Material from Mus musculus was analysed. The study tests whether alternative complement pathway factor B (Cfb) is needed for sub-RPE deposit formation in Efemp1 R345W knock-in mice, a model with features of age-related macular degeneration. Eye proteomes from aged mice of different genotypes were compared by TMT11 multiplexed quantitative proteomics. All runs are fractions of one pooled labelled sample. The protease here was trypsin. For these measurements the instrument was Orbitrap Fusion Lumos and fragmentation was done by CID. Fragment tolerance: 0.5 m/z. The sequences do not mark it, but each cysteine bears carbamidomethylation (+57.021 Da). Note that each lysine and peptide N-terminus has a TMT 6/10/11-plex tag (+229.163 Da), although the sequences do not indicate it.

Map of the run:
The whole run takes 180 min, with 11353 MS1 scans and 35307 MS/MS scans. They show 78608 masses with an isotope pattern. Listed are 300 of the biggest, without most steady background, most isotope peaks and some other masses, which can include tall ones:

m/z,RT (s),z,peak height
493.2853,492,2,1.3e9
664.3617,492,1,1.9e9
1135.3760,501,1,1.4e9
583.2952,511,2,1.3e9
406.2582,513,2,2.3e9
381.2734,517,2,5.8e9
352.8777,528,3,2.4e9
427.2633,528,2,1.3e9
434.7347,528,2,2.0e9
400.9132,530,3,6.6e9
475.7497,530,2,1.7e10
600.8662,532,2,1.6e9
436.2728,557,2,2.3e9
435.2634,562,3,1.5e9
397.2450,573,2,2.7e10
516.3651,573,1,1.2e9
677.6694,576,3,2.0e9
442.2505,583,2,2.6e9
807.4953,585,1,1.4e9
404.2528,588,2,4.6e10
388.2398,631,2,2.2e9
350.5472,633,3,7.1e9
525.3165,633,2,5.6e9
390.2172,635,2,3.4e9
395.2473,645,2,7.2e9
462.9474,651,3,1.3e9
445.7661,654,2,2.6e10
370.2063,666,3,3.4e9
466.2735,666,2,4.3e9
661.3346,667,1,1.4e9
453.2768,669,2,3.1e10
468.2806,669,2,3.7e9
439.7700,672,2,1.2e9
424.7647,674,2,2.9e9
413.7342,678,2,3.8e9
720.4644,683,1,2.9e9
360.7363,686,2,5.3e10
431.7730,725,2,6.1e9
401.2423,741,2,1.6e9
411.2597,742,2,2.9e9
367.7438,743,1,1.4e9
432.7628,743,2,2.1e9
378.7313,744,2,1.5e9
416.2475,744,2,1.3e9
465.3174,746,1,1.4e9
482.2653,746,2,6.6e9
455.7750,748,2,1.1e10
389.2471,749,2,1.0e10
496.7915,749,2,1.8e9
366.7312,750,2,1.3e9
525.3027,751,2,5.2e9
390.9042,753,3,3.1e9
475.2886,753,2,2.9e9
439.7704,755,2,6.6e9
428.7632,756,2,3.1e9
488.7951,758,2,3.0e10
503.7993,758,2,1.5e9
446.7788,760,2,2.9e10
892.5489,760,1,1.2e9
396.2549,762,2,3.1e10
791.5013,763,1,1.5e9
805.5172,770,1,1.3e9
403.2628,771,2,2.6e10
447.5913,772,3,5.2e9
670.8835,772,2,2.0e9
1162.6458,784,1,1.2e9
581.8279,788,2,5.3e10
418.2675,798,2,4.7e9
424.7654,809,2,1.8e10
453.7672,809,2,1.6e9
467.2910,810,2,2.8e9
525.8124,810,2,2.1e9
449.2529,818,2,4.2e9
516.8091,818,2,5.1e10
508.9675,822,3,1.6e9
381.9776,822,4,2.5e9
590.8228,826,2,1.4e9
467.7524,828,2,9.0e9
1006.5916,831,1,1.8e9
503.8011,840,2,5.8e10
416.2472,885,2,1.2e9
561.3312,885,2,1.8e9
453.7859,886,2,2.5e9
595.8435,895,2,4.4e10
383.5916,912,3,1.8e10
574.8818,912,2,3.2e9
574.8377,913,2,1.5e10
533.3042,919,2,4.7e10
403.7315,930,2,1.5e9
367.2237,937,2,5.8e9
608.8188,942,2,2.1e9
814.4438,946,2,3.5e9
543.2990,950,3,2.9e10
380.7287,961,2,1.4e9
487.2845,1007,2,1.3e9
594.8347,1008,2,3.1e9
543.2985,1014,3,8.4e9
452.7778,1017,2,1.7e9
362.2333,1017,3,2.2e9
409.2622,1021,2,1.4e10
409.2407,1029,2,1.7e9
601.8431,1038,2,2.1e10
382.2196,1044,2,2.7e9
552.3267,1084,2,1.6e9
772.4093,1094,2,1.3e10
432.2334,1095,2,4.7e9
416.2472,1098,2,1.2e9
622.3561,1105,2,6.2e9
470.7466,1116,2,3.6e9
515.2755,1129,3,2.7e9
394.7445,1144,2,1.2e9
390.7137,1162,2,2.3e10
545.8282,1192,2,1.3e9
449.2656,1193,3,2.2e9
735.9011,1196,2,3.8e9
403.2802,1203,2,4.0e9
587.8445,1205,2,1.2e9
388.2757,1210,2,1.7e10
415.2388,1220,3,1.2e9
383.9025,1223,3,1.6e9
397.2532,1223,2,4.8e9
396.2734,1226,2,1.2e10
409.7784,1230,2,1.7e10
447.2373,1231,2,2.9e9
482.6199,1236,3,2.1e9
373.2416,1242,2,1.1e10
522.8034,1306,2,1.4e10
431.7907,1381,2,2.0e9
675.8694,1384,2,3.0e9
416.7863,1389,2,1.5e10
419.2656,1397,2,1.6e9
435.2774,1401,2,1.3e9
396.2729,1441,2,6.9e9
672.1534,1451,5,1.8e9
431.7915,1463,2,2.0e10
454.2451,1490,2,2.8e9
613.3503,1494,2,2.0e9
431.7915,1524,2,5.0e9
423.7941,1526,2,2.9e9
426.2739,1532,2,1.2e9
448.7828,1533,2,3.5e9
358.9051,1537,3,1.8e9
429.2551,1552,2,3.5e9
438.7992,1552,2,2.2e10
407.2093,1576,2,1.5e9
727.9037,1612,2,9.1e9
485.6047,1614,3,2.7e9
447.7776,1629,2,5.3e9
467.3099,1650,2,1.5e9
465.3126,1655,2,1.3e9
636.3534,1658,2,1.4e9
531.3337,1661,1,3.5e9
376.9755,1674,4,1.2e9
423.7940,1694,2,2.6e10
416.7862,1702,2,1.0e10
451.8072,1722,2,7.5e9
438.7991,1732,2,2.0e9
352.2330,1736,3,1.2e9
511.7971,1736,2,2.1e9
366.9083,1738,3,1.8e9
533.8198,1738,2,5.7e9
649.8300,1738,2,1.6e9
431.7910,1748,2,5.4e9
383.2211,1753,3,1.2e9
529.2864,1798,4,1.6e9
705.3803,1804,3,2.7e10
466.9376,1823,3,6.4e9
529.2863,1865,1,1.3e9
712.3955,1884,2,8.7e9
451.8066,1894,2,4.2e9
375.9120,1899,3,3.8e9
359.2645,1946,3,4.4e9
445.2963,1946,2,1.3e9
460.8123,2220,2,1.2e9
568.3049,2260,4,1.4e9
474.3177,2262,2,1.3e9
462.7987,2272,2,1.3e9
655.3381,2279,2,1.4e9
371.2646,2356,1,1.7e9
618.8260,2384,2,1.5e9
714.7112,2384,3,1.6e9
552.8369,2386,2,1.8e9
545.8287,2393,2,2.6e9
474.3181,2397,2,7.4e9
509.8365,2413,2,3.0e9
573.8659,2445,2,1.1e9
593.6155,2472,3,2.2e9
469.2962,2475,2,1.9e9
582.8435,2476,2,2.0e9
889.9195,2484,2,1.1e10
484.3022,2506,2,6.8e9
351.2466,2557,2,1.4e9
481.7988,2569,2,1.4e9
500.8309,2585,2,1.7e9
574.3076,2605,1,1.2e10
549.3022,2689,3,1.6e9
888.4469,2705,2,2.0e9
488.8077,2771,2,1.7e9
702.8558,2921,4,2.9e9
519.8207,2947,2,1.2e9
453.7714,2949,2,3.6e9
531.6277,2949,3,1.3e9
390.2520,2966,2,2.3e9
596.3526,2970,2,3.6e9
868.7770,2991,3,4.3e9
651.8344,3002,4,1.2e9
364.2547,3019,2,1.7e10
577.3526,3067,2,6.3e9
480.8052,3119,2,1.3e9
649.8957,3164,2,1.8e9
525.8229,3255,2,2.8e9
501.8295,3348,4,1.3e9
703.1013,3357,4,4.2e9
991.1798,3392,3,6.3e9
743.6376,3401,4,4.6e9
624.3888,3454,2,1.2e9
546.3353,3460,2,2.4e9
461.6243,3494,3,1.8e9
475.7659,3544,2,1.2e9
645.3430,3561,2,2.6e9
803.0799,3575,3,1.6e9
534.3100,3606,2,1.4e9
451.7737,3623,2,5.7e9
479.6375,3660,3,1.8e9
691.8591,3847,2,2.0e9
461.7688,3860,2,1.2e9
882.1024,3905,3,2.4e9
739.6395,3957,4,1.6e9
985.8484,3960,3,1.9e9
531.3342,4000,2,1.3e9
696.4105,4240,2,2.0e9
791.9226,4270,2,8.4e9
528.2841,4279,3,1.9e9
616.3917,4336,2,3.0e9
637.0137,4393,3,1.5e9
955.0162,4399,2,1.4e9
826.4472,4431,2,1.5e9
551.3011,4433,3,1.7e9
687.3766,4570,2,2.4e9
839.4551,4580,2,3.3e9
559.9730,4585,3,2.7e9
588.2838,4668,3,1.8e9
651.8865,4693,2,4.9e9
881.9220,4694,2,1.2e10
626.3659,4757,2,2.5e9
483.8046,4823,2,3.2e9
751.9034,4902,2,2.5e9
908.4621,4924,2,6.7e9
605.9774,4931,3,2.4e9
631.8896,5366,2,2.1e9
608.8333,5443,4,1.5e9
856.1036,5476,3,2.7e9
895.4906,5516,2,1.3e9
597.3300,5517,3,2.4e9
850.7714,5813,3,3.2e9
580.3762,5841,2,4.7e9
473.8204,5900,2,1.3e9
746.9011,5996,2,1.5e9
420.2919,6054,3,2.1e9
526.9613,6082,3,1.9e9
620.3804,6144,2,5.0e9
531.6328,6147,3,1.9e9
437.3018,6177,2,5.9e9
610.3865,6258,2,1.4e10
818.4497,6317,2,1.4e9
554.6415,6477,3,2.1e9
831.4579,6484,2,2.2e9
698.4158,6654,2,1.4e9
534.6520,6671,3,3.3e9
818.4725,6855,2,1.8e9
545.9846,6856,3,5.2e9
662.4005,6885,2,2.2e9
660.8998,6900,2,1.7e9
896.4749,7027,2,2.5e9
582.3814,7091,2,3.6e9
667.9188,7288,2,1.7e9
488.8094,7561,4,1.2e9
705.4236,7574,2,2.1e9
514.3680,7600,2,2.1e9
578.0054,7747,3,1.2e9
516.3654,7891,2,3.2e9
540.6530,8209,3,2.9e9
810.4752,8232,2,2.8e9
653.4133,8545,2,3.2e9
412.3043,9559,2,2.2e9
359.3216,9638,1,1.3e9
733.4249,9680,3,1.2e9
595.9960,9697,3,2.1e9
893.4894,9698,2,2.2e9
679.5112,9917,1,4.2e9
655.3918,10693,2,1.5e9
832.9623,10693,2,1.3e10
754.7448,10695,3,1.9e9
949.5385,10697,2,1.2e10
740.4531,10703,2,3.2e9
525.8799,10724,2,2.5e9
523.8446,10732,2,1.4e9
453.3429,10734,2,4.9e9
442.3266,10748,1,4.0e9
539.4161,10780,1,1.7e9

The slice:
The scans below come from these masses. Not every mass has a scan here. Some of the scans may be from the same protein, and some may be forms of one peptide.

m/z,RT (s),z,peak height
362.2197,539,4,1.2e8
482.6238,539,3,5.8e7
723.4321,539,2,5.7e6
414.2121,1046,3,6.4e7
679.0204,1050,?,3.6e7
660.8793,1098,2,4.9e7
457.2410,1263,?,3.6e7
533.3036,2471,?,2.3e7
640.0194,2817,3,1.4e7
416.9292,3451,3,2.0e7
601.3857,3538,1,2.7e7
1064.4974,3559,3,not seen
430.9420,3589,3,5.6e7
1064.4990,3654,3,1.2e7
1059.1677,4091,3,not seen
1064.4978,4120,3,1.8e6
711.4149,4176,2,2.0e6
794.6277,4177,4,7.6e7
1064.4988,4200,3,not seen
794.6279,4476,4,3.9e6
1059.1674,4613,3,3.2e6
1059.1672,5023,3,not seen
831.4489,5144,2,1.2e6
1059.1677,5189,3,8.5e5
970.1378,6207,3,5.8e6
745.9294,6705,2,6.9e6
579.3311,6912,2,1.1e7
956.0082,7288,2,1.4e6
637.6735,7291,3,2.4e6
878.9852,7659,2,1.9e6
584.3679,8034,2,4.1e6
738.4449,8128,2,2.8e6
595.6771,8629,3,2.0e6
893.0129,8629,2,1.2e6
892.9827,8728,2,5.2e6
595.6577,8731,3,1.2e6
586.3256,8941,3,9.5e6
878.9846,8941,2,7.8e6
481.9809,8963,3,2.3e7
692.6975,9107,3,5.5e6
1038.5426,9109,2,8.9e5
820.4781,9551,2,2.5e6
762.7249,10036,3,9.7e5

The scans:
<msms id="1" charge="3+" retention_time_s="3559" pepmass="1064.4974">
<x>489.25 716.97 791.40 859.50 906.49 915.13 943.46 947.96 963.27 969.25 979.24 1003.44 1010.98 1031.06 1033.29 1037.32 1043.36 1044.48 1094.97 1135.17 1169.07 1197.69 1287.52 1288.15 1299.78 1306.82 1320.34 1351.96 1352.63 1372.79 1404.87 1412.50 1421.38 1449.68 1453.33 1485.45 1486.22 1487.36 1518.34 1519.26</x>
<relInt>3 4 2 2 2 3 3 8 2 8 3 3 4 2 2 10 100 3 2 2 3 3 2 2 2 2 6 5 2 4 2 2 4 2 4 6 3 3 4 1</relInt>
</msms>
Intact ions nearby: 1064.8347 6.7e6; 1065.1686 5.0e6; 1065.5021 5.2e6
Likeliest peptide: GPP(ox)GP(ox)MGPP(ox)GLAGP(ox)PGESGREGSP(ox)GAEGSP(ox)GR, outside chance; alternatively GPP(ox)GP(ox)MGP(ox)PGLAGPP(ox)GESGREGSP(ox)GAEGSP(ox)GR, outside chance
These differ only in where the modification sits.
Fragment assignments, assuming the first: 489.25 y5, 1003.44 y11, 716.97 y15 2+, 979.24 y21 2+, 1169.07 y25 2+, 1197.69 y26 2+, 1453.33 y31 2+, 969.25 y31 3+, 1287.52 b26 2+, 1037.32 a9

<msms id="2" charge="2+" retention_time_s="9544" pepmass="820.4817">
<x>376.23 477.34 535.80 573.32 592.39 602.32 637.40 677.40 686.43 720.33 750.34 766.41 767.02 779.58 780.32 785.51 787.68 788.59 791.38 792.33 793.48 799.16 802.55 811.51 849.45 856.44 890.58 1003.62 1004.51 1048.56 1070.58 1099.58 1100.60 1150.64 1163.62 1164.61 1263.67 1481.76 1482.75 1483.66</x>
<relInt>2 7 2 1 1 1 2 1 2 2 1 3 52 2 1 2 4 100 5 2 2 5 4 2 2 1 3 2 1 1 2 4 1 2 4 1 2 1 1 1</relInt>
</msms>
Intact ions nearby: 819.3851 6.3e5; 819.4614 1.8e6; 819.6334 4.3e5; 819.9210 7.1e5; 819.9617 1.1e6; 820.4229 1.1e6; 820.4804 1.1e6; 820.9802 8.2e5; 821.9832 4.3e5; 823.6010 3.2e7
Likeliest peptide: M(ox)LFLVAQDTK, probable
Fragment assignments: 376.23 y1, 477.34 y2, 720.33 y4, 791.38 y5, 890.58 y6, 1003.62 y7, 1150.64 y8, 849.45 b5, 1048.56 b7, 1163.62 b8, 792.33 y5 M+1, 1004.51 y7 M+1, 1164.61 b8 M+1

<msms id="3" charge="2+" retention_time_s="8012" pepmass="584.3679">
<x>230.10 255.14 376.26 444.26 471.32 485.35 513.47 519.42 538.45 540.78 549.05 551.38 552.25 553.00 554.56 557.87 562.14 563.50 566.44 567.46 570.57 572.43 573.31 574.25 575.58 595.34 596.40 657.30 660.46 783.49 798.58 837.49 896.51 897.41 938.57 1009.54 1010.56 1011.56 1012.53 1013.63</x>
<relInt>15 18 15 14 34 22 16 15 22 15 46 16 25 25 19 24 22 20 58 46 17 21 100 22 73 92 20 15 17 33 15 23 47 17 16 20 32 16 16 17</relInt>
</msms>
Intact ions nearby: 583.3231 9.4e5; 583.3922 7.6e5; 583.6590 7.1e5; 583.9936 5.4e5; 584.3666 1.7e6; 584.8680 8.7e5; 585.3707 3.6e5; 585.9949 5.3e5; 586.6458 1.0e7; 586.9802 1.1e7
Likeliest peptide: TLEPLIPR, secure
Fragment assignments: 595.34 y5, 837.49 y7, 444.26 b2, 573.31 b3, 783.49 b5, 896.51 b6, 255.14 y2-NH3, 575.58 parent-H2O 2+, 574.25 b3 M+1, 596.40 y5 M+1, 897.41 b6 M+1

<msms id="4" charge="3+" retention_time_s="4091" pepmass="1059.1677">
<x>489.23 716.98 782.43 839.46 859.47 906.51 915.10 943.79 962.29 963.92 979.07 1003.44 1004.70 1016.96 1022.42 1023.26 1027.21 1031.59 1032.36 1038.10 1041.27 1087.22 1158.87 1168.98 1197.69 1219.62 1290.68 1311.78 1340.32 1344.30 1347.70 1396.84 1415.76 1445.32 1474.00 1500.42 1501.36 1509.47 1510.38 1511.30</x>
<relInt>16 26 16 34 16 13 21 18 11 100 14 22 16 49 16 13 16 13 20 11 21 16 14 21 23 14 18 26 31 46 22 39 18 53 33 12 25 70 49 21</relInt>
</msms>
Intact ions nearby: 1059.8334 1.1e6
Likeliest peptide: GPP(ox)GPMGPP(ox)GLAGPP(ox)GESGREGSP(ox)GAEGSP(ox)GR, uncertain
Fragment assignments: 489.23 y5, 859.47 y9, 1003.44 y11, 716.98 y15 2+, 915.10 y19 2+, 943.79 y20 2+, 979.07 y21 2+, 1168.98 y25 2+, 1197.69 y26 2+, 1311.78 y28 2+, 1340.32 y29 2+, 1396.84 y30 2+, 1445.32 y31 2+, 963.92 y31 3+, 782.43 b6, 839.46 b7, 1219.62 b11, 1290.68 b12, 1347.70 b13, 1022.42 b20 2+, 1087.22 b21 2+, 1158.87 b23 2+, 1344.30 b27 2+, 1501.36 b31 2+, 1031.59 b9-H2O

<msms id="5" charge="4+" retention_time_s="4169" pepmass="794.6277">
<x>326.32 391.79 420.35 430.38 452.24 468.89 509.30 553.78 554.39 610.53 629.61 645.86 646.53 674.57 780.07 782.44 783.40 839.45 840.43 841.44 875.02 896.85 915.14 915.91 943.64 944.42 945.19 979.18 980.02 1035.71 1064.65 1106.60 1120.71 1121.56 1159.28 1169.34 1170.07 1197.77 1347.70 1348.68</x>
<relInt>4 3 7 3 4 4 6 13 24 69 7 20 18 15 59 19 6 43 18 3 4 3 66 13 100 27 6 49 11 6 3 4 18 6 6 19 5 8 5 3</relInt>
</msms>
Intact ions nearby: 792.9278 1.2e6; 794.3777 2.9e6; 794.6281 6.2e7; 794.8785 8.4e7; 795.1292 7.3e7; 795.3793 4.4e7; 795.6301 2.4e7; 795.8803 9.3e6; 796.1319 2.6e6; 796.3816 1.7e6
Likeliest peptide: GPP(ox)GPMGPP(ox)GLAGPP(ox)GESGREGSP(ox)GAEGSP(ox)GR, outside chance
Fragment assignments: 430.38 y9 2+, 915.14 y19 2+, 943.64 y20 2+, 629.61 y20 3+, 979.18 y21 2+, 1035.71 y22 2+, 1120.71 y24 2+, 1169.34 y25 2+, 780.07 y25 3+, 1197.77 y26 2+, 875.02 y28 3+, 554.39 b4, 782.44 b6, 839.45 b7, 1106.60 b10, 553.78 b10 2+, 645.86 b12 2+, 1347.70 b13, 674.57 b13 2+, 1159.28 b23 2+, 610.53 y19 3+ or b11 2+, 783.40 b6 M+1, 840.43 b7 M+1, 1348.68 b13 M+1

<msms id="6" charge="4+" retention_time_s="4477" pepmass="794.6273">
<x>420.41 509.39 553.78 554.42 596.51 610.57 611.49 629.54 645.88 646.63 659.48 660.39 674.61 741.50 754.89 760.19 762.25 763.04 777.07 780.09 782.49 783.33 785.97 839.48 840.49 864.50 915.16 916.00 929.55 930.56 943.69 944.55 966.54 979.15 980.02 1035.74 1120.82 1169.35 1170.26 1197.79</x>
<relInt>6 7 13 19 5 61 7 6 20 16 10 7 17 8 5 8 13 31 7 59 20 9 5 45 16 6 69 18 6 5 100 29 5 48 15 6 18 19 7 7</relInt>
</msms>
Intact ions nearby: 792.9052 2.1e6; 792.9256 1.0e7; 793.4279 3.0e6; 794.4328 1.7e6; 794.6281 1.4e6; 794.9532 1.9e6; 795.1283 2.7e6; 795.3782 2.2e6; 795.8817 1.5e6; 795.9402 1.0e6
Likeliest peptide: GPP(ox)GPMGPP(ox)GLAGPP(ox)GESGREGSP(ox)GAEGSP(ox)GR, outside chance
Fragment assignments: 915.16 y19 2+, 943.69 y20 2+, 629.54 y20 3+, 979.15 y21 2+, 1035.74 y22 2+, 1120.82 y24 2+, 1169.35 y25 2+, 780.09 y25 3+, 1197.79 y26 2+, 554.42 b4, 782.49 b6, 839.48 b7, 645.88 b12 2+, 674.61 b13 2+, 929.55 y10-NH3, 610.57 y19 3+ or b11 2+, 783.33 b6 M+1, 840.49 b7 M+1

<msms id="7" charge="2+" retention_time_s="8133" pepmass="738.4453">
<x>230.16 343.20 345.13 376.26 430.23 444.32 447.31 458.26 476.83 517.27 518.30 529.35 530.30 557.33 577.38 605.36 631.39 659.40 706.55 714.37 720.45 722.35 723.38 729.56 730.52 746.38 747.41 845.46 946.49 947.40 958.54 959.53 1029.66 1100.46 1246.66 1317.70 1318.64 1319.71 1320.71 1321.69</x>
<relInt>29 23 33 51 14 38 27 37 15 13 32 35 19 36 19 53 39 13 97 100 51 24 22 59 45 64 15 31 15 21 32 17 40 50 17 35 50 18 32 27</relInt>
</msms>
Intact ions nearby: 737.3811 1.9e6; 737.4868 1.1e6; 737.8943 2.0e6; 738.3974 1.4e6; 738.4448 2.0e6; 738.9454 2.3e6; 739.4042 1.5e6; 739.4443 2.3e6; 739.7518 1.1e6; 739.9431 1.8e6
Likeliest peptide: SSLNDVLAAK, secure
Fragment assignments: 447.31 y2, 518.30 y3, 730.52 y5, 959.53 y7, 517.27 b3, 746.38 b5, 958.54 b7, 1029.66 b8, 430.23 y2-NH3, 376.26 y1 or a2, 631.39 y4 or b4, 845.46 y6 or b6, 729.56 parent-H2O 2+, 747.41 b5 M+1

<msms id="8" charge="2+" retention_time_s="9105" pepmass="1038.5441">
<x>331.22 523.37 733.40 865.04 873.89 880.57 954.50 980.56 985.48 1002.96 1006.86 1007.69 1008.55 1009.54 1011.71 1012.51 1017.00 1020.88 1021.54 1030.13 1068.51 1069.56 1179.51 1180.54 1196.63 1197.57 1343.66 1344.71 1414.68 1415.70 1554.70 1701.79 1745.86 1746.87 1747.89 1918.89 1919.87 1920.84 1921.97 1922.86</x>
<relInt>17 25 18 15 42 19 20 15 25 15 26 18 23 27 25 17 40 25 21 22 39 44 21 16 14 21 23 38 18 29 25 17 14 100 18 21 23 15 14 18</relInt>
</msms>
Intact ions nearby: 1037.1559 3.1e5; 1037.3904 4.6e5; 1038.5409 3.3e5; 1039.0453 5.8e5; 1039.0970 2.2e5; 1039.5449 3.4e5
Likeliest peptide: TPSFAFQGGSNTEFK, secure
Fragment assignments: 523.37 y2, 954.50 y6, 1011.71 y7, 1068.51 y8, 1196.63 y9, 1343.66 y10, 1414.68 y11, 1745.86 y14, 873.89 y14 2+, 331.22 b1, 733.40 b5, 880.57 b6, 1008.55 b7, 1179.51 y9-NH3, 980.56 a7, 1012.51 y7 M+1, 1180.54 y9-NH3 M+1

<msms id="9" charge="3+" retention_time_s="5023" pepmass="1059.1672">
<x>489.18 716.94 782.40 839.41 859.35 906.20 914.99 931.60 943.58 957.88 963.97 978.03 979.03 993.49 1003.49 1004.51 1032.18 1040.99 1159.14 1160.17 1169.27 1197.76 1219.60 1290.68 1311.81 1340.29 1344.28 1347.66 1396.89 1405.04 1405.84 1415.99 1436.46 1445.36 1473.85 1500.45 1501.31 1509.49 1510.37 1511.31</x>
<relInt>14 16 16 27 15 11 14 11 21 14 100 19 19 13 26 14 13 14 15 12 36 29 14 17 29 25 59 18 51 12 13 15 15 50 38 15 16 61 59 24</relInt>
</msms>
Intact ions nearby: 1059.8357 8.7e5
Likeliest peptide: GPP(ox)GPMGPP(ox)GLAGPP(ox)GESGREGSP(ox)GAEGSP(ox)GR, outside chance
Fragment assignments: 489.18 y5, 859.35 y9, 1003.49 y11, 716.94 y15 2+, 914.99 y19 2+, 943.58 y20 2+, 979.03 y21 2+, 1169.27 y25 2+, 1197.76 y26 2+, 1311.81 y28 2+, 1340.29 y29 2+, 1396.89 y30 2+, 931.60 y30 3+, 1445.36 y31 2+, 963.97 y31 3+, 782.40 b6, 839.41 b7, 1219.60 b11, 1290.68 b12, 1347.66 b13, 1159.14 b23 2+, 1344.28 b27 2+, 1415.99 b29 2+, 1501.31 b31 2+, 1004.51 y11 M+1

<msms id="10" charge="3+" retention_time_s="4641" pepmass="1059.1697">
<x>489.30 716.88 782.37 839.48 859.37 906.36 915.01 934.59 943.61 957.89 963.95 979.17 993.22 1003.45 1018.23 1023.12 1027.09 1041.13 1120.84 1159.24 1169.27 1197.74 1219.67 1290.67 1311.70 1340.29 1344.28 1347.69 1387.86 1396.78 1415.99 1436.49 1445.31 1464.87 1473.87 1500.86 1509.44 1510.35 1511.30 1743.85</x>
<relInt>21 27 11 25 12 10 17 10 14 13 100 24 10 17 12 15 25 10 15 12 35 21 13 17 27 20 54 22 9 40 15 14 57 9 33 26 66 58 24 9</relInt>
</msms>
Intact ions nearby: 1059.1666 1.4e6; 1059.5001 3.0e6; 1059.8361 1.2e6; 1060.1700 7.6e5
Likeliest peptide: GPP(ox)GPMGPP(ox)GLAGPP(ox)GESGREGSP(ox)GAEGSP(ox)GR, favoured
Fragment assignments: 489.30 y5, 859.37 y9, 1003.45 y11, 716.88 y15 2+, 915.01 y19 2+, 943.61 y20 2+, 979.17 y21 2+, 1120.84 y24 2+, 1169.27 y25 2+, 1197.74 y26 2+, 1311.70 y28 2+, 1340.29 y29 2+, 1396.78 y30 2+, 1445.31 y31 2+, 963.95 y31 3+, 782.37 b6, 839.48 b7, 1219.67 b11, 1290.67 b12, 1347.69 b13, 1743.85 b17, 1159.24 b23 2+, 1344.28 b27 2+, 1415.99 b29 2+, 934.59 y20-H2O 2+, 1387.86 y30-H2O 2+, 906.36 y19-NH3 2+ or y19-H2O 2+

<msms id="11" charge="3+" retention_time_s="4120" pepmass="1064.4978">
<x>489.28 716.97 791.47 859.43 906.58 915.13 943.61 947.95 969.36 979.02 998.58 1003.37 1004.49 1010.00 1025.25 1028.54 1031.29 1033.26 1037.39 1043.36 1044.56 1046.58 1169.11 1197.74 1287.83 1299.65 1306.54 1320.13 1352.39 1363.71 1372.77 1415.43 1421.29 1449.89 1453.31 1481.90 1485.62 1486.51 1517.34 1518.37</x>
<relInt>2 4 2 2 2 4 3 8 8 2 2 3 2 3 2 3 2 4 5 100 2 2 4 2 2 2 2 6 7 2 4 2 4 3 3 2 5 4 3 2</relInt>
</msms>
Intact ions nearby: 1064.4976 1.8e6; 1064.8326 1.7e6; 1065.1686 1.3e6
Likeliest peptide: GPP(ox)GP(ox)MGPP(ox)GLAGPP(ox)GESGREGSP(ox)GAEGSP(ox)GR, outside chance
Fragment assignments: 489.28 y5, 859.43 y9, 1003.37 y11, 716.97 y15 2+, 979.02 y21 2+, 1169.11 y25 2+, 1197.74 y26 2+, 1453.31 y31 2+, 1363.71 b13, 1287.83 b26 2+, 1352.39 b27 2+, 1004.49 y11 M+1

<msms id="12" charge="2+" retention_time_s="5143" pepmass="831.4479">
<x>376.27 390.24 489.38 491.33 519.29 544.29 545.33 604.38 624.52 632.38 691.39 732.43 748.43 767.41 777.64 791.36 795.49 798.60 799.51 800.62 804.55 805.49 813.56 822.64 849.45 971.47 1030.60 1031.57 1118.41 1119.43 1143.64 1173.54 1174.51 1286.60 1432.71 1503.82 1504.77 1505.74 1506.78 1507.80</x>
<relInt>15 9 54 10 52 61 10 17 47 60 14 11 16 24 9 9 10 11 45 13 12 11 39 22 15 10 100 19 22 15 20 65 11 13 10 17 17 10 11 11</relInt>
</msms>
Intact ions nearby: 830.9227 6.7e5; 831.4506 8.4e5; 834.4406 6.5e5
Likeliest peptide: CELPQNSDIK, secure
Fragment assignments: 376.27 y1, 489.38 y2, 691.39 y4, 805.49 y5, 1030.60 y7, 1143.64 y8, 390.24 b1, 519.29 b2, 632.38 b3, 971.47 b6, 1173.54 b8, 1286.60 b9, 491.33 a2, 604.38 y3 or a3, 822.64 parent-H2O 2+, 1031.57 y7 M+1, 1174.51 b8 M+1

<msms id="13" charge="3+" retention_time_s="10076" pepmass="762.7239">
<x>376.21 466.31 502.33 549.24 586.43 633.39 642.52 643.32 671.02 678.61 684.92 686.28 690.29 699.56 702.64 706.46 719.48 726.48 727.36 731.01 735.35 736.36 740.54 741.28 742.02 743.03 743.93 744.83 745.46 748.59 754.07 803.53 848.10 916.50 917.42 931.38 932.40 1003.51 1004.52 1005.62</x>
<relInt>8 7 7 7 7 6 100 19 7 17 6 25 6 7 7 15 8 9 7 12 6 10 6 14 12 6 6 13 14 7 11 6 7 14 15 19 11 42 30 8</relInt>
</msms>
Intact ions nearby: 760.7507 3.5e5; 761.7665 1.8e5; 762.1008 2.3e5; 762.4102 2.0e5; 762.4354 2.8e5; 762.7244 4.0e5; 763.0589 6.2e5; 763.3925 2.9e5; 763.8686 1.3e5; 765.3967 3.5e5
Likeliest peptide: SPFEIISPPASPPEM(ox)TGQR, outside chance; alternatively SPFEIISPPASPP(ox)EMTGQR, outside chance; alternatively SPFEIISPPASP(ox)PEMTGQR, outside chance
These differ only in where the modification sits.
Fragment assignments, assuming the first: 931.38 y8, 466.31 y8 2+, 642.52 y12 2+, 686.28 y13 2+, 690.29 b4, 803.53 b5, 916.50 b6, 1003.51 b7, 678.61 b11 2+, 932.40 y8 M+1, 1004.52 b7 M+1

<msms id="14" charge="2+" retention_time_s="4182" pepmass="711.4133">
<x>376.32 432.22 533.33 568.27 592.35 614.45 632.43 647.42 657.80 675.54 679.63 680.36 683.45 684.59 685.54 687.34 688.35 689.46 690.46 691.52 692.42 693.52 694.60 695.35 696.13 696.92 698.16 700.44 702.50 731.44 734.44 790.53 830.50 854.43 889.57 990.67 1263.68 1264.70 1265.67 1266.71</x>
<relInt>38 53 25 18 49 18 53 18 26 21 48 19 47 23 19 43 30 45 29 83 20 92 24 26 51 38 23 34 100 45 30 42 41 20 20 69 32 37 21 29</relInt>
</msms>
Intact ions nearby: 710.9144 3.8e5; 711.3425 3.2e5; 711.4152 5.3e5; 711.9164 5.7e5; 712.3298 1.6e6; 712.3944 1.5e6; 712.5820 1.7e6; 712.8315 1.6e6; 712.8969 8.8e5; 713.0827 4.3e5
Likeliest peptide: SDTVVVSEK, secure
Fragment assignments: 376.32 y1, 592.35 y3, 691.52 y4, 790.53 y5, 889.57 y6, 990.67 y7, 432.22 b2, 533.33 b3, 632.43 b4, 731.44 b5, 830.50 b6, 614.45 b4-H2O, 702.50 parent-H2O 2+, 692.42 y4 M+1

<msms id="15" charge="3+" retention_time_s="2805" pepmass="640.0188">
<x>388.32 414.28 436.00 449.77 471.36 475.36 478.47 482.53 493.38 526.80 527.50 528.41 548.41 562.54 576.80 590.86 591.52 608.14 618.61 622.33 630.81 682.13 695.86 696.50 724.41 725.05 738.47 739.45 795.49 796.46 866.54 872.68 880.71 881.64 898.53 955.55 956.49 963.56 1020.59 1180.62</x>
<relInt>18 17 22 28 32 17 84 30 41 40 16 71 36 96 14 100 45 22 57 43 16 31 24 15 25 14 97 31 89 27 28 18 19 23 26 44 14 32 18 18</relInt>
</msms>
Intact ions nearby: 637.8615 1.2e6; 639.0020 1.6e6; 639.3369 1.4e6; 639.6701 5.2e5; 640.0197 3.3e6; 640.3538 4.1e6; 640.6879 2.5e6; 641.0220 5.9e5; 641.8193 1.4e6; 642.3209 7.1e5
Likeliest peptide: RGETGPAGPAGPIGPAGAR, secure
Fragment assignments: 471.36 y5, 528.41 y6, 738.47 y8, 795.49 y9, 866.54 y10, 963.56 y11, 482.53 y11 2+, 1020.59 y12, 414.28 b6 2+, 898.53 b7, 449.77 b7 2+, 955.55 b8, 478.47 b8 2+, 526.80 b9 2+, 562.54 b10 2+, 1180.62 b11, 590.86 b11 2+, 695.86 b13 2+, 724.41 b14 2+, 872.68 b18 2+, 739.45 y8 M+1, 796.46 y9 M+1, 956.49 b8 M+1

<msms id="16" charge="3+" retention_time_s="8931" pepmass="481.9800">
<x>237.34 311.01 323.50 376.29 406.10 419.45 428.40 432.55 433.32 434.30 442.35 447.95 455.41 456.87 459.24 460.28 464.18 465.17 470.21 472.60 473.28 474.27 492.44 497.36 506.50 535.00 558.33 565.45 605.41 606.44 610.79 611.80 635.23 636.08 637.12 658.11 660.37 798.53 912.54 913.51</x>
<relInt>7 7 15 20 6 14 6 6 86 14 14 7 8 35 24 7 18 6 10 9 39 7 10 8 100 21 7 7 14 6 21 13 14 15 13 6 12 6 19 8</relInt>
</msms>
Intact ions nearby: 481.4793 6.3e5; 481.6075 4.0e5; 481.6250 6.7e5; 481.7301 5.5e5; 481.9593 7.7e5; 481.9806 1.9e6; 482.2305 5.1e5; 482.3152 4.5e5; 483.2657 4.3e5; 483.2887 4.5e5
Likeliest peptide: LVVLGSGGVGK, uncertain; alternatively LVVIGSGGVGK, uncertain
The I/L forms fit the peaks equally well.
Fragment assignments, assuming the first: 376.29 y1, 433.32 y2, 442.35 b2, 798.53 b6, 428.40 b7 2+, 912.54 b8, 456.87 b8 2+, 506.50 b9 2+, 535.00 b10 2+, 419.45 b7-H2O 2+, 447.95 b8-H2O 2+, 497.36 b9-H2O 2+, 434.30 y2 M+1, 913.51 b8 M+1

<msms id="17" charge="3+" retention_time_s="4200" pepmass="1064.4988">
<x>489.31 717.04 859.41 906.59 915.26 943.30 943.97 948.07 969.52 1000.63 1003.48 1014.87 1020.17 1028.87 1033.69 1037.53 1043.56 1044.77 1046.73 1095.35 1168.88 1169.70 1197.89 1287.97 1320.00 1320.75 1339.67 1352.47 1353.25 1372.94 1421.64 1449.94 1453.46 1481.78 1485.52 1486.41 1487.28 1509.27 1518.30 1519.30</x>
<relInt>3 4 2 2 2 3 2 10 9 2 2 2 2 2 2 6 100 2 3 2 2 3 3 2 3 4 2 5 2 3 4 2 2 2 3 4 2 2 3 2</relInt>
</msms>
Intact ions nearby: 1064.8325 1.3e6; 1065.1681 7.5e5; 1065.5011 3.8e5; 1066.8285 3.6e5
Likeliest peptide: GPP(ox)GPM(ox)GPP(ox)GLAGPP(ox)GESGREGSP(ox)GAEGSP(ox)GR, outside chance; alternatively GPP(ox)GP(ox)MGPP(ox)GLAGPP(ox)GESGREGSP(ox)GAEGSP(ox)GR, outside chance; alternatively GP(ox)P(ox)GPMGPP(ox)GLAGPP(ox)GESGREGSP(ox)GAEGSP(ox)GR, outside chance
These differ only in where the modification sits.
Fragment assignments, assuming the first: 489.31 y5, 859.41 y9, 1003.48 y11, 717.04 y15 2+, 1197.89 y26 2+, 1320.00 y28 2+, 1453.46 y31 2+, 969.52 y31 3+, 1352.47 b27 2+, 1037.53 a9

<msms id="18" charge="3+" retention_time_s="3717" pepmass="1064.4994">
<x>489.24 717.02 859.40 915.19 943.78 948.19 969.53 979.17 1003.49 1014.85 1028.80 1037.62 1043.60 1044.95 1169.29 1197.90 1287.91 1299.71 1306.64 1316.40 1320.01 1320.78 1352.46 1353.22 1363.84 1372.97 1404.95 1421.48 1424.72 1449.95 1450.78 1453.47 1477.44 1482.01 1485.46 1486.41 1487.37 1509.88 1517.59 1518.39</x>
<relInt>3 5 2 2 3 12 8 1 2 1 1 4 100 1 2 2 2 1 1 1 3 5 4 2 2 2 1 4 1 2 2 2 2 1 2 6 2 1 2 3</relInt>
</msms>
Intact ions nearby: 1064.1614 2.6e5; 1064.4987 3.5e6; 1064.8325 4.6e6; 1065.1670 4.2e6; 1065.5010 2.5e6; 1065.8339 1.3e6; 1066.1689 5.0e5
Likeliest peptide: GPP(ox)GPM(ox)GPP(ox)GLAGPP(ox)GESGREGSP(ox)GAEGSP(ox)GR, outside chance
Fragment assignments: 489.24 y5, 1003.49 y11, 717.02 y15 2+, 1169.29 y25 2+, 1197.90 y26 2+, 1320.01 y28 2+, 1453.47 y31 2+, 969.53 y31 3+, 1287.91 b26 2+, 1352.46 b27 2+, 1037.62 a9

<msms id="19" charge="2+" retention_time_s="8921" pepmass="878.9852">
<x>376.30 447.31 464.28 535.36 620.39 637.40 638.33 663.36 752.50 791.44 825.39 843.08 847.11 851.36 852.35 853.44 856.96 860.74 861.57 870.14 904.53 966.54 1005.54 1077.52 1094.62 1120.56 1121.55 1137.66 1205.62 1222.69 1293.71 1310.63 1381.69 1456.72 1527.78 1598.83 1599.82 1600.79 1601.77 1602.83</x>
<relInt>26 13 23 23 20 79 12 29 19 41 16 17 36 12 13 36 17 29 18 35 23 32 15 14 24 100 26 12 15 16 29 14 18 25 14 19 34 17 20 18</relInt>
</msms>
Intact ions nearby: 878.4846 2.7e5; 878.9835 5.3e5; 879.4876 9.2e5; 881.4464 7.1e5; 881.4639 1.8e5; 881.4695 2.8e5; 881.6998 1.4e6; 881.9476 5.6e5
Likeliest peptide: AYAQQLTDW(kyn)AK, probable
Fragment assignments: 376.30 y1, 447.31 y2, 637.40 y3, 752.50 y4, 853.44 y5, 966.54 y6, 1094.62 y7, 1222.69 y8, 1293.71 y9, 1456.72 y10, 464.28 b2, 535.36 b3, 663.36 b4, 791.44 b5, 904.53 b6, 1005.54 b7, 1120.56 b8, 1310.63 b9, 1381.69 b10, 620.39 y3-NH3, 1077.52 y7-NH3, 1205.62 y8-NH3, 870.14 parent-H2O 2+, 638.33 y3 M+1, 1121.55 b8 M+1

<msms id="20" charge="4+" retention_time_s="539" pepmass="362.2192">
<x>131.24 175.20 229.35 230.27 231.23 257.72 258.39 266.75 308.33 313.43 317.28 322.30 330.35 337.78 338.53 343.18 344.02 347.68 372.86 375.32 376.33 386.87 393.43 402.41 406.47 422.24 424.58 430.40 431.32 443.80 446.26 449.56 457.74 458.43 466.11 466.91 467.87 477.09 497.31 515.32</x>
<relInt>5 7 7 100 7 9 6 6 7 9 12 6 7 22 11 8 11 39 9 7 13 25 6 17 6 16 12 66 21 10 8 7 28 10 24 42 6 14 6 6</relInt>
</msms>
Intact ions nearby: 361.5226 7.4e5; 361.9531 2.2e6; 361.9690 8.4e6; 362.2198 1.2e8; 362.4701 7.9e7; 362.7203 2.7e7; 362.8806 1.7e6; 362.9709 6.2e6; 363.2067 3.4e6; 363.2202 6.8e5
Likeliest peptide: QREEAARK, probable
Fragment assignments: 376.33 y1, 337.78 y4 2+, 402.41 y5 2+, 466.91 y6 2+, 257.72 b2 2+, 322.30 b3 2+, 386.87 b4 2+, 422.24 b5 2+, 515.32 y2-NH3, 497.31 b2-NH3, 330.35 a1, 457.74 b6 2+ or y6-H2O 2+

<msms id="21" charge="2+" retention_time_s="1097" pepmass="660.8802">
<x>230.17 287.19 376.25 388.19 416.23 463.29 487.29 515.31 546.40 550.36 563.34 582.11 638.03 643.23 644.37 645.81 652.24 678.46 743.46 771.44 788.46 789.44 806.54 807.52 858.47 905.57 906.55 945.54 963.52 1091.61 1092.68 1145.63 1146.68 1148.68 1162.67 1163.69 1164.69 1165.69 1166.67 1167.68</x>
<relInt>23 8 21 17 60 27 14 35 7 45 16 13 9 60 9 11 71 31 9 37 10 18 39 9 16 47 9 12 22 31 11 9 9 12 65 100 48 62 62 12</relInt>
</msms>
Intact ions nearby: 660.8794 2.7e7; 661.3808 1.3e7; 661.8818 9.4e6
Likeliest peptide: GEVQQSSK, secure
Fragment assignments: 376.25 y1, 463.29 y2, 550.36 y3, 678.46 y4, 806.54 y5, 905.57 y6, 287.19 b1, 416.23 b2, 515.31 b3, 643.23 b4, 771.44 b5, 858.47 b6, 945.54 b7, 788.46 y5-H2O, 789.44 y5-NH3, 388.19 a2, 487.29 a3, 743.46 a5, 652.24 parent-H2O 2+, 644.37 b4 M+1, 807.52 y5 M+1, 906.55 y6 M+1

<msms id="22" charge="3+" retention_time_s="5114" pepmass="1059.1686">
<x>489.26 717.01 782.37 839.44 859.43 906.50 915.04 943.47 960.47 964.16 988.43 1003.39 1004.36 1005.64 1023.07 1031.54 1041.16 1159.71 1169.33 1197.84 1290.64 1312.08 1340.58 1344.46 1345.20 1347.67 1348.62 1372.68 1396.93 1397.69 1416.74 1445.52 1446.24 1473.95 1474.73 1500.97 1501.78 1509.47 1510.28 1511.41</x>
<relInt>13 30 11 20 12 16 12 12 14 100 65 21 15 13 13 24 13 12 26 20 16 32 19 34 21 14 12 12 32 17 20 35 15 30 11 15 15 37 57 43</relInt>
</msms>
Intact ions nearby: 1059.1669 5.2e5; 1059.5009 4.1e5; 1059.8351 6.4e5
Likeliest peptide: GPP(ox)GPMGPP(ox)GLAGP(ox)PGESGREGSP(ox)GAEGSP(ox)GR, outside chance; alternatively GPP(ox)GPMGP(ox)PGLAGPP(ox)GESGREGSP(ox)GAEGSP(ox)GR, outside chance
These differ only in where the modification sits.
Fragment assignments, assuming the first: 489.26 y5, 859.43 y9, 1003.39 y11, 717.01 y15 2+, 915.04 y19 2+, 943.47 y20 2+, 1169.33 y25 2+, 1197.84 y26 2+, 1312.08 y28 2+, 1340.58 y29 2+, 1396.93 y30 2+, 1445.52 y31 2+, 964.16 y31 3+, 782.37 b6, 839.44 b7, 1290.64 b12, 1347.67 b13, 1344.46 b27 2+, 1372.68 b28 2+, 1500.97 b31 2+, 1031.54 b9-H2O, 1004.36 y11 M+1, 1348.62 b13 M+1

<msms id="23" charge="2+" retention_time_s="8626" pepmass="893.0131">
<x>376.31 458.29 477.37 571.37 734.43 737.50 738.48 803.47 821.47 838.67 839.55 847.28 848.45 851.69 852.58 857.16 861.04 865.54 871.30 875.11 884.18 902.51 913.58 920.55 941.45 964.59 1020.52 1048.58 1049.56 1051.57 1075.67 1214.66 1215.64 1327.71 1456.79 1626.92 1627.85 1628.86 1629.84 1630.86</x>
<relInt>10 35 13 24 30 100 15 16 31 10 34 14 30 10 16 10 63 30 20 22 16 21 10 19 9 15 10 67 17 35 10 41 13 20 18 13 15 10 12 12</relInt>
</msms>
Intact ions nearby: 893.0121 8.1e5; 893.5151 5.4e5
Likeliest peptide: VEIYSVQPYTK, secure
Fragment assignments: 376.31 y1, 477.37 y2, 737.50 y4, 865.54 y5, 964.59 y6, 1051.57 y7, 1214.66 y8, 1327.71 y9, 1456.79 y10, 458.29 b2, 571.37 b3, 734.43 b4, 821.47 b5, 920.55 b6, 1048.58 b7, 848.45 y5-NH3, 803.47 b5-H2O, 902.51 b6-H2O, 884.18 parent-H2O 2+, 738.48 y4 M+1, 1049.56 b7 M+1, 1215.64 y8 M+1

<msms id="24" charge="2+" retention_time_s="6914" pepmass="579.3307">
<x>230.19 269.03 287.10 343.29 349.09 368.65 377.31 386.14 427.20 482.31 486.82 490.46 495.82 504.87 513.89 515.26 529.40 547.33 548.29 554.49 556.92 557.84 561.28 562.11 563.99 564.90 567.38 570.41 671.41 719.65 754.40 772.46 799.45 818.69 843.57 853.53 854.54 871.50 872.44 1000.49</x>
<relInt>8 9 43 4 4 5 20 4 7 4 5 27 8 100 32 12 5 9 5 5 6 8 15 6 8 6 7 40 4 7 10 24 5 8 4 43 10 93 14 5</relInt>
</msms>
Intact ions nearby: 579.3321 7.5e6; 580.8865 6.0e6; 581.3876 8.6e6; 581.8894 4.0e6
Likeliest peptide: LVGATTVHM, secure
Fragment assignments: 287.10 y2, 386.14 y3, 343.29 b1, 671.41 b5, 772.46 b6, 871.50 b7, 504.87 b8 2+, 269.03 y2-H2O, 482.31 b3-NH3, 754.40 b6-H2O, 853.53 b7-H2O, 843.57 a7, 854.54 b7-H2O M+1, 872.44 b7 M+1

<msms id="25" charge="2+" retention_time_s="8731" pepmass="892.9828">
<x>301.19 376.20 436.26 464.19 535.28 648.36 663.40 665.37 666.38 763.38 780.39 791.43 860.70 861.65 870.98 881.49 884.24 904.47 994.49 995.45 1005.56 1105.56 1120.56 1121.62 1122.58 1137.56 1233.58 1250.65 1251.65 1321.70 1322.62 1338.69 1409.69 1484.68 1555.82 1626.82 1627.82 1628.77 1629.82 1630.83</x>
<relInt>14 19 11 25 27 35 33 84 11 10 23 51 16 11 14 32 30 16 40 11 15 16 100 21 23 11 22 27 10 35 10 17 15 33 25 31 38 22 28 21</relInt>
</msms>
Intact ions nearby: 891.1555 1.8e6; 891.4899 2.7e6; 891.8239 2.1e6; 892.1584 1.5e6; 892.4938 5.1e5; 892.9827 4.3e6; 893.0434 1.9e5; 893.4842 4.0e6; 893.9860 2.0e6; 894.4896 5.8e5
Relative to scan 19, the neutral mass is about 28.00 Da heavier. Shared peaks include scan 19's b2, b3, b4, b5, b6, b7, b8 and y1. Moved by the same mass: scan 19's b9 to 1338.69, b10 to 1409.69, y3 to 665.37, y4 to 780.39, y5 to 881.49.
Likeliest peptide: AYAQQLTDW(diox)AK, probable
Fragment assignments: 376.20 y1, 665.37 y3, 780.39 y4, 881.49 y5, 994.49 y6, 1122.58 y7, 1250.65 y8, 1321.70 y9, 1484.68 y10, 301.19 b1, 464.19 b2, 535.28 b3, 663.40 b4, 791.43 b5, 904.47 b6, 1005.56 b7, 1120.56 b8, 1338.69 b9, 1409.69 b10, 648.36 y3-NH3, 1105.56 y7-NH3, 1233.58 y8-NH3, 436.26 a2, 763.38 y4-NH3 or a5, 884.24 parent-H2O 2+, 666.38 y3 M+1, 995.45 y6 M+1, 1121.62 b8 M+1, 1251.65 y8 M+1, 1322.62 y9 M+1

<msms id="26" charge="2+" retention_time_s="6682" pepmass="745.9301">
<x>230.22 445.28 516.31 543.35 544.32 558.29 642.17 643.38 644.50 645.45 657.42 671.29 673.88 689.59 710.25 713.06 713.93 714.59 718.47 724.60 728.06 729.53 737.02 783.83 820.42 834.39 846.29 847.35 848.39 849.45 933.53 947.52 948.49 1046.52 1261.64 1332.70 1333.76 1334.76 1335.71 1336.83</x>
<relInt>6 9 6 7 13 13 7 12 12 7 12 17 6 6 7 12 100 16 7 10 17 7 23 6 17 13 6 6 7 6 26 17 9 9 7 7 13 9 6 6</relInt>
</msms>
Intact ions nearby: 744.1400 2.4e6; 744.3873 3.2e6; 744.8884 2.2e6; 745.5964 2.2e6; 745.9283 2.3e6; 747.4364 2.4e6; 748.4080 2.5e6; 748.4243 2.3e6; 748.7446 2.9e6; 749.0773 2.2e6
Likeliest peptide: SQVLYLPAQSR, secure
Fragment assignments: 558.29 y5, 671.29 y6, 834.39 y7, 947.52 y8, 1046.52 y9, 445.28 b2, 544.32 b3, 657.42 b4, 820.42 b5, 933.53 b6, 516.31 a3, 737.02 parent-H2O 2+, 948.49 y8 M+1

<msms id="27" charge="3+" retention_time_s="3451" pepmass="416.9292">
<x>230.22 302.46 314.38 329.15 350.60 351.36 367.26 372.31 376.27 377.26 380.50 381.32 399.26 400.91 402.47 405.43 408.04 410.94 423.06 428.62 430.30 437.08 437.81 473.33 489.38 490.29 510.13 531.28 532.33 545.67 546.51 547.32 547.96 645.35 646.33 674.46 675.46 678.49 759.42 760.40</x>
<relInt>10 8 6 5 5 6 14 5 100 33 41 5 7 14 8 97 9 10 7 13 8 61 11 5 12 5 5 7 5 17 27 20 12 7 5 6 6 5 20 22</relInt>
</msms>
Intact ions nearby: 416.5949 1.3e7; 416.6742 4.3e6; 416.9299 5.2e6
Likeliest peptide: M(ox)ILVGNK, probable
Fragment assignments: 376.27 y1, 547.32 y3, 380.50 y5 2+ or b5 2+, 437.08 y6 2+ or b6 2+, 759.42 b5 or y5, 410.94 parent-H2O 3+

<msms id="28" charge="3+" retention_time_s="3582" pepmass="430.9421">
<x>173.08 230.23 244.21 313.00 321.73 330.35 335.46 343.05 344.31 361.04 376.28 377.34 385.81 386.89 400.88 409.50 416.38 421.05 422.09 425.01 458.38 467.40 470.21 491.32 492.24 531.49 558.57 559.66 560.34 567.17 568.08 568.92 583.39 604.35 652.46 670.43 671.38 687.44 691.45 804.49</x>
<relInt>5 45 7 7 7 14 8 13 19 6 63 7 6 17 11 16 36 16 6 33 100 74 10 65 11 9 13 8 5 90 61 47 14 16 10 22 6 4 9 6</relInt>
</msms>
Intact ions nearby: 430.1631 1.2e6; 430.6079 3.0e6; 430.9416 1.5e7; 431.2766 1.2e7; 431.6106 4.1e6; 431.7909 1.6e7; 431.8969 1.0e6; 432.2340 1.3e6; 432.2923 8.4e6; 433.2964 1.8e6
Likeliest peptide: RTLSIDK, probable; alternatively RTISLDK, outside chance
The I/L forms fit the peaks equally well.
Fragment assignments, assuming the first: 376.28 y1, 491.32 y2, 604.35 y3, 691.45 y4, 804.49 y5, 244.21 b2 2+, 687.44 b4, 344.31 b4 2+, 400.88 b5 2+, 458.38 b6 2+, 470.21 b2-NH3, 583.39 b3-NH3, 670.43 b4-NH3, 335.46 b4-H2O 2+, 425.01 parent-H2O 3+, 377.34 y1 M+1, 492.24 y2 M+1, 671.38 b4-NH3 M+1

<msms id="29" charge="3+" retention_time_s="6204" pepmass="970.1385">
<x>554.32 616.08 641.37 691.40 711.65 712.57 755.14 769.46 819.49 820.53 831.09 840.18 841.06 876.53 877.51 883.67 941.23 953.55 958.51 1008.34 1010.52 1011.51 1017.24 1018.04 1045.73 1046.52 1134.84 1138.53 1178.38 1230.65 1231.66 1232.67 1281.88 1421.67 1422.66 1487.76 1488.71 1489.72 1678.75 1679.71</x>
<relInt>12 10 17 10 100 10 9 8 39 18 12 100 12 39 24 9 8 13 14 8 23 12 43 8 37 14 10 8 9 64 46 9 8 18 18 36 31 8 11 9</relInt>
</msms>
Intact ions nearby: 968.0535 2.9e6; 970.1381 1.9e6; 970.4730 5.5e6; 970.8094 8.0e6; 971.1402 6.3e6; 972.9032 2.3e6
Likeliest peptide: GFSGLQGPP(ox)GSP(ox)GSPGEQGPSGASGPAGPR, outside chance
Fragment assignments: 554.32 y6, 641.37 y7, 769.46 y9, 953.55 y11, 1010.52 y12, 1138.53 y13, 1421.67 y16, 711.65 y16 2+, 755.14 y17 2+, 1678.75 y19, 840.18 y19 2+, 883.67 y20 2+, 1017.24 y23 2+, 1045.73 y24 2+, 691.40 b5, 819.49 b6, 876.53 b7, 1230.65 b11, 616.08 b11 2+, 1487.76 b14, 1134.84 b23 2+, 1178.38 b24 2+, 831.09 y19-H2O 2+, 941.23 b18-H2O 2+, 1281.88 b27-H2O 2+, 820.53 b6 M+1, 877.51 b7 M+1, 1011.51 y12 M+1, 1231.66 b11 M+1, 1422.66 y16 M+1, 1488.71 b14 M+1, 1679.71 y19 M+1

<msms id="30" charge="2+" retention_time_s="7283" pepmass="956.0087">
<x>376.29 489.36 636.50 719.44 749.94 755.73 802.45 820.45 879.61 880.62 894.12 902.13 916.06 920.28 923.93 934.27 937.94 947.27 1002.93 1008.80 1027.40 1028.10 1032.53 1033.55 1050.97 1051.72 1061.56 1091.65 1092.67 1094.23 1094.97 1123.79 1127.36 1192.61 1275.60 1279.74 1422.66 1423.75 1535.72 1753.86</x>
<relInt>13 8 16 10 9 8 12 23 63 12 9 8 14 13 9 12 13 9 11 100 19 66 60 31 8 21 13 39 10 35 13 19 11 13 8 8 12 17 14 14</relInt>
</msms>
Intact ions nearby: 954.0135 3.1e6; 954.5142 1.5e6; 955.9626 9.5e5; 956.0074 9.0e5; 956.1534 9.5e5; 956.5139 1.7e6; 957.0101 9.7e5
Likeliest peptide: EEGSSTPDGSVFIK, secure
Fragment assignments: 376.29 y1, 489.36 y2, 636.50 y3, 879.61 y6, 1091.65 y8, 1192.61 y9, 1279.74 y10, 1423.75 y12, 719.44 b5, 820.45 b6, 1032.53 b8, 1275.60 b11, 1422.66 b12, 1535.72 b13, 802.45 b6-H2O, 1061.56 a9, 947.27 parent-H2O 2+, 880.62 y6 M+1, 1033.55 b8 M+1, 1092.67 y8 M+1

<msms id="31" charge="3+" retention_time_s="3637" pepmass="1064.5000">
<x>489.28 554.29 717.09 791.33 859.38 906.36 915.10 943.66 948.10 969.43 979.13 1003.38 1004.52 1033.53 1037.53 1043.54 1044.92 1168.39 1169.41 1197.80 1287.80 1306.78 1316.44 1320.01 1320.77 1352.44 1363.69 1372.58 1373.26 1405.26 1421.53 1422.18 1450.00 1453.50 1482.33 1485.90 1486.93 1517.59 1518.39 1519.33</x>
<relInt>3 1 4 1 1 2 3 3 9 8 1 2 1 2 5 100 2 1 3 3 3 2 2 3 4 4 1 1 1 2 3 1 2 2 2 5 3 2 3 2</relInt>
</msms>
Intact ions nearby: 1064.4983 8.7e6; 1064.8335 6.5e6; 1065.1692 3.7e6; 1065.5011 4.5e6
Likeliest peptide: GPP(ox)GPM(ox)GP(ox)PGLAGPP(ox)GESGREGSP(ox)GAEGSP(ox)GR, outside chance; alternatively GP(ox)PGPM(ox)GPP(ox)GLAGPP(ox)GESGREGSP(ox)GAEGSP(ox)GR, outside chance
These differ only in where the modification sits.
Fragment assignments, assuming the first: 489.28 y5, 717.09 y15 2+, 1169.41 y25 2+, 1197.80 y26 2+, 1320.01 y28 2+, 969.43 y31 3+, 1287.80 b26 2+, 1352.44 b27 2+, 1037.53 a9

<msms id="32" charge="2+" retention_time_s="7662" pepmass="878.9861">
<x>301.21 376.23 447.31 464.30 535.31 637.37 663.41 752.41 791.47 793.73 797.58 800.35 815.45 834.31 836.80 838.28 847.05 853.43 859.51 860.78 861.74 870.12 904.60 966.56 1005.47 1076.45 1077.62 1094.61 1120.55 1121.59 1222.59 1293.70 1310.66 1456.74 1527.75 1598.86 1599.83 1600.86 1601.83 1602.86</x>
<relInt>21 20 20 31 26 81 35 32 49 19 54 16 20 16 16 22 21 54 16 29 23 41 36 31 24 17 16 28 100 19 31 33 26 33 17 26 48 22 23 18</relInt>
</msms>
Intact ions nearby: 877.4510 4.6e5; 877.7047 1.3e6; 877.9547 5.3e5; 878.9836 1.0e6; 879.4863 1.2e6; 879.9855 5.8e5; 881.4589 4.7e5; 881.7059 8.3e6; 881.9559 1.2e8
The same precursor as scan 19, but 21 min earlier. Recurring here: scan 19's y3, y4, y5, y6, y7, y8, y9 and y10.
Likeliest peptide: AYAQQLTDW(kyn)AK, probable
Fragment assignments: 376.23 y1, 447.31 y2, 637.37 y3, 752.41 y4, 853.43 y5, 966.56 y6, 1094.61 y7, 1222.59 y8, 1293.70 y9, 1456.74 y10, 301.21 b1, 464.30 b2, 535.31 b3, 663.41 b4, 791.47 b5, 904.60 b6, 1005.47 b7, 1120.55 b8, 1310.66 b9, 870.12 parent-H2O 2+, 1121.59 b8 M+1

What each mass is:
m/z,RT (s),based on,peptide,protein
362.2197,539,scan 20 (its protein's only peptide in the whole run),QREEAARK,Pdap1 (rests on one peptide)
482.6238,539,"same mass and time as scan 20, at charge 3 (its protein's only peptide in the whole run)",QREEAARK,Pdap1 (rests on one peptide)
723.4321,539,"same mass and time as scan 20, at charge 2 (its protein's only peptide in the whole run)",QREEAARK,Pdap1 (rests on one peptide)
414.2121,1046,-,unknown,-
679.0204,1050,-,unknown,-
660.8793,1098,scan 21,GEVQQSSK,Cgn
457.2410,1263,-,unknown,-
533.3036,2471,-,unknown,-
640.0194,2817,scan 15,RGETGPAGPAGPIGPAGAR,Col1a1
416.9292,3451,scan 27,M(ox)ILVGNK,Rap1a (or a close relative)
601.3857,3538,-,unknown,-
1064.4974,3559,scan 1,GPP(ox)GP(ox)MGPP(ox)GLAGP(ox)PGESGREGSP(ox)GAEGSP(ox)GR (only a guess),"Col1a1, if the peptide is right"
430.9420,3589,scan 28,RTLSIDK,Pfkl (or a close relative)
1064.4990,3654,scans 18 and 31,GPP(ox)GPM(ox)GPP(ox)GLAGPP(ox)GESGREGSP(ox)GAEGSP(ox)GR (only a guess),"Col1a1, if the peptide is right"
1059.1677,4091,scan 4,GPP(ox)GPMGPP(ox)GLAGPP(ox)GESGREGSP(ox)GAEGSP(ox)GR (uncertain),"Col1a1, if the peptide is right"
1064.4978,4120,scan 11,GPP(ox)GP(ox)MGPP(ox)GLAGPP(ox)GESGREGSP(ox)GAEGSP(ox)GR (only a guess),"Col1a1, if the peptide is right"
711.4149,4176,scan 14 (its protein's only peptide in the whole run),SDTVVVSEK,Ufl1 (rests on one peptide)
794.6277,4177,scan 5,GPP(ox)GPMGPP(ox)GLAGPP(ox)GESGREGSP(ox)GAEGSP(ox)GR (only a guess),"Col1a1, if the peptide is right"
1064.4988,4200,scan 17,GPP(ox)GPM(ox)GPP(ox)GLAGPP(ox)GESGREGSP(ox)GAEGSP(ox)GR (only a guess),"Col1a1, if the peptide is right"
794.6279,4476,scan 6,GPP(ox)GPMGPP(ox)GLAGPP(ox)GESGREGSP(ox)GAEGSP(ox)GR (only a guess),"Col1a1, if the peptide is right"
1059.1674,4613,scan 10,GPP(ox)GPMGPP(ox)GLAGPP(ox)GESGREGSP(ox)GAEGSP(ox)GR (uncertain),"Col1a1, if the peptide is right"
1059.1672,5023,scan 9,GPP(ox)GPMGPP(ox)GLAGPP(ox)GESGREGSP(ox)GAEGSP(ox)GR (only a guess),"Col1a1, if the peptide is right"
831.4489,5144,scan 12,CELPQNSDIK,Ranbp2
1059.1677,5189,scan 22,GPP(ox)GPMGPP(ox)GLAGP(ox)PGESGREGSP(ox)GAEGSP(ox)GR (only a guess),"Col1a1, if the peptide is right"
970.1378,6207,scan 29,GFSGLQGPP(ox)GSP(ox)GSPGEQGPSGASGPAGPR (only a guess),"Col1a1, if the peptide is right"
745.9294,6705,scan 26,SQVLYLPAQSR,Cdc5l
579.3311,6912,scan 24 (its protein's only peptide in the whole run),LVGATTVHM,Dglucy (rests on one peptide)
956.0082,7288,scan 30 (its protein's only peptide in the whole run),EEGSSTPDGSVFIK,Ttc33 (rests on one peptide)
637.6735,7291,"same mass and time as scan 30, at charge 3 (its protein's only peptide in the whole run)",EEGSSTPDGSVFIK,Ttc33 (rests on one peptide)
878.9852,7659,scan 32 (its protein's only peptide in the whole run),AYAQQLTDW(kyn)AK,Pacsin1 (rests on one peptide)
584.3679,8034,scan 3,TLEPLIPR,Ilk
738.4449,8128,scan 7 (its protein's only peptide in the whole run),SSLNDVLAAK,Ttc4 (rests on one peptide)
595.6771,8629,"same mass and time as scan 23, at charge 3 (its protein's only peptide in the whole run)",VEIYSVQPYTK,Stat2 (rests on one peptide)
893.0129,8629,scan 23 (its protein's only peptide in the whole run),VEIYSVQPYTK,Stat2 (rests on one peptide)
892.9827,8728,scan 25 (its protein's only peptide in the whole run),AYAQQLTDW(diox)AK,Pacsin1 (rests on one peptide)
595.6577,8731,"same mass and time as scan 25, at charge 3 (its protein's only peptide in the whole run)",AYAQQLTDW(diox)AK,Pacsin1 (rests on one peptide)
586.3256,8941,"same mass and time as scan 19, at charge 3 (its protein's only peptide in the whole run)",AYAQQLTDW(kyn)AK,Pacsin1 (rests on one peptide)
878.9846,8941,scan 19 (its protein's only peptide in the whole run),AYAQQLTDW(kyn)AK,Pacsin1 (rests on one peptide)
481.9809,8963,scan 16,LVVLGSGGVGK (I or L uncertain),Rap1a (or a close relative)
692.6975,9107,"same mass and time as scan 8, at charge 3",TPSFAFQGGSNTEFK,Ranbp2
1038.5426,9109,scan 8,TPSFAFQGGSNTEFK,Ranbp2
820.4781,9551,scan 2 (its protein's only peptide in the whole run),M(ox)LFLVAQDTK,Irgm1 (rests on one peptide)
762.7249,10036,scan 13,SPFEIISPPASPPEM(ox)TGQR (only a guess),"Map1a, if the peptide is right"

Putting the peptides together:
- Scans 8 and 12: 2 peptides of E3 SUMO-protein ligase RanBP2 (Ranbp2, Q9ERU9). These scans cover residues 1704-1718 and 2415-2424 of its 3053 residues.
- Scans 16 and 27: 2 peptides of Ras-related protein Rap-1A (Rap1a, P62835). These scans cover residues 6-16 and 111-117 of its 184 residues. Each could also come from a close relative.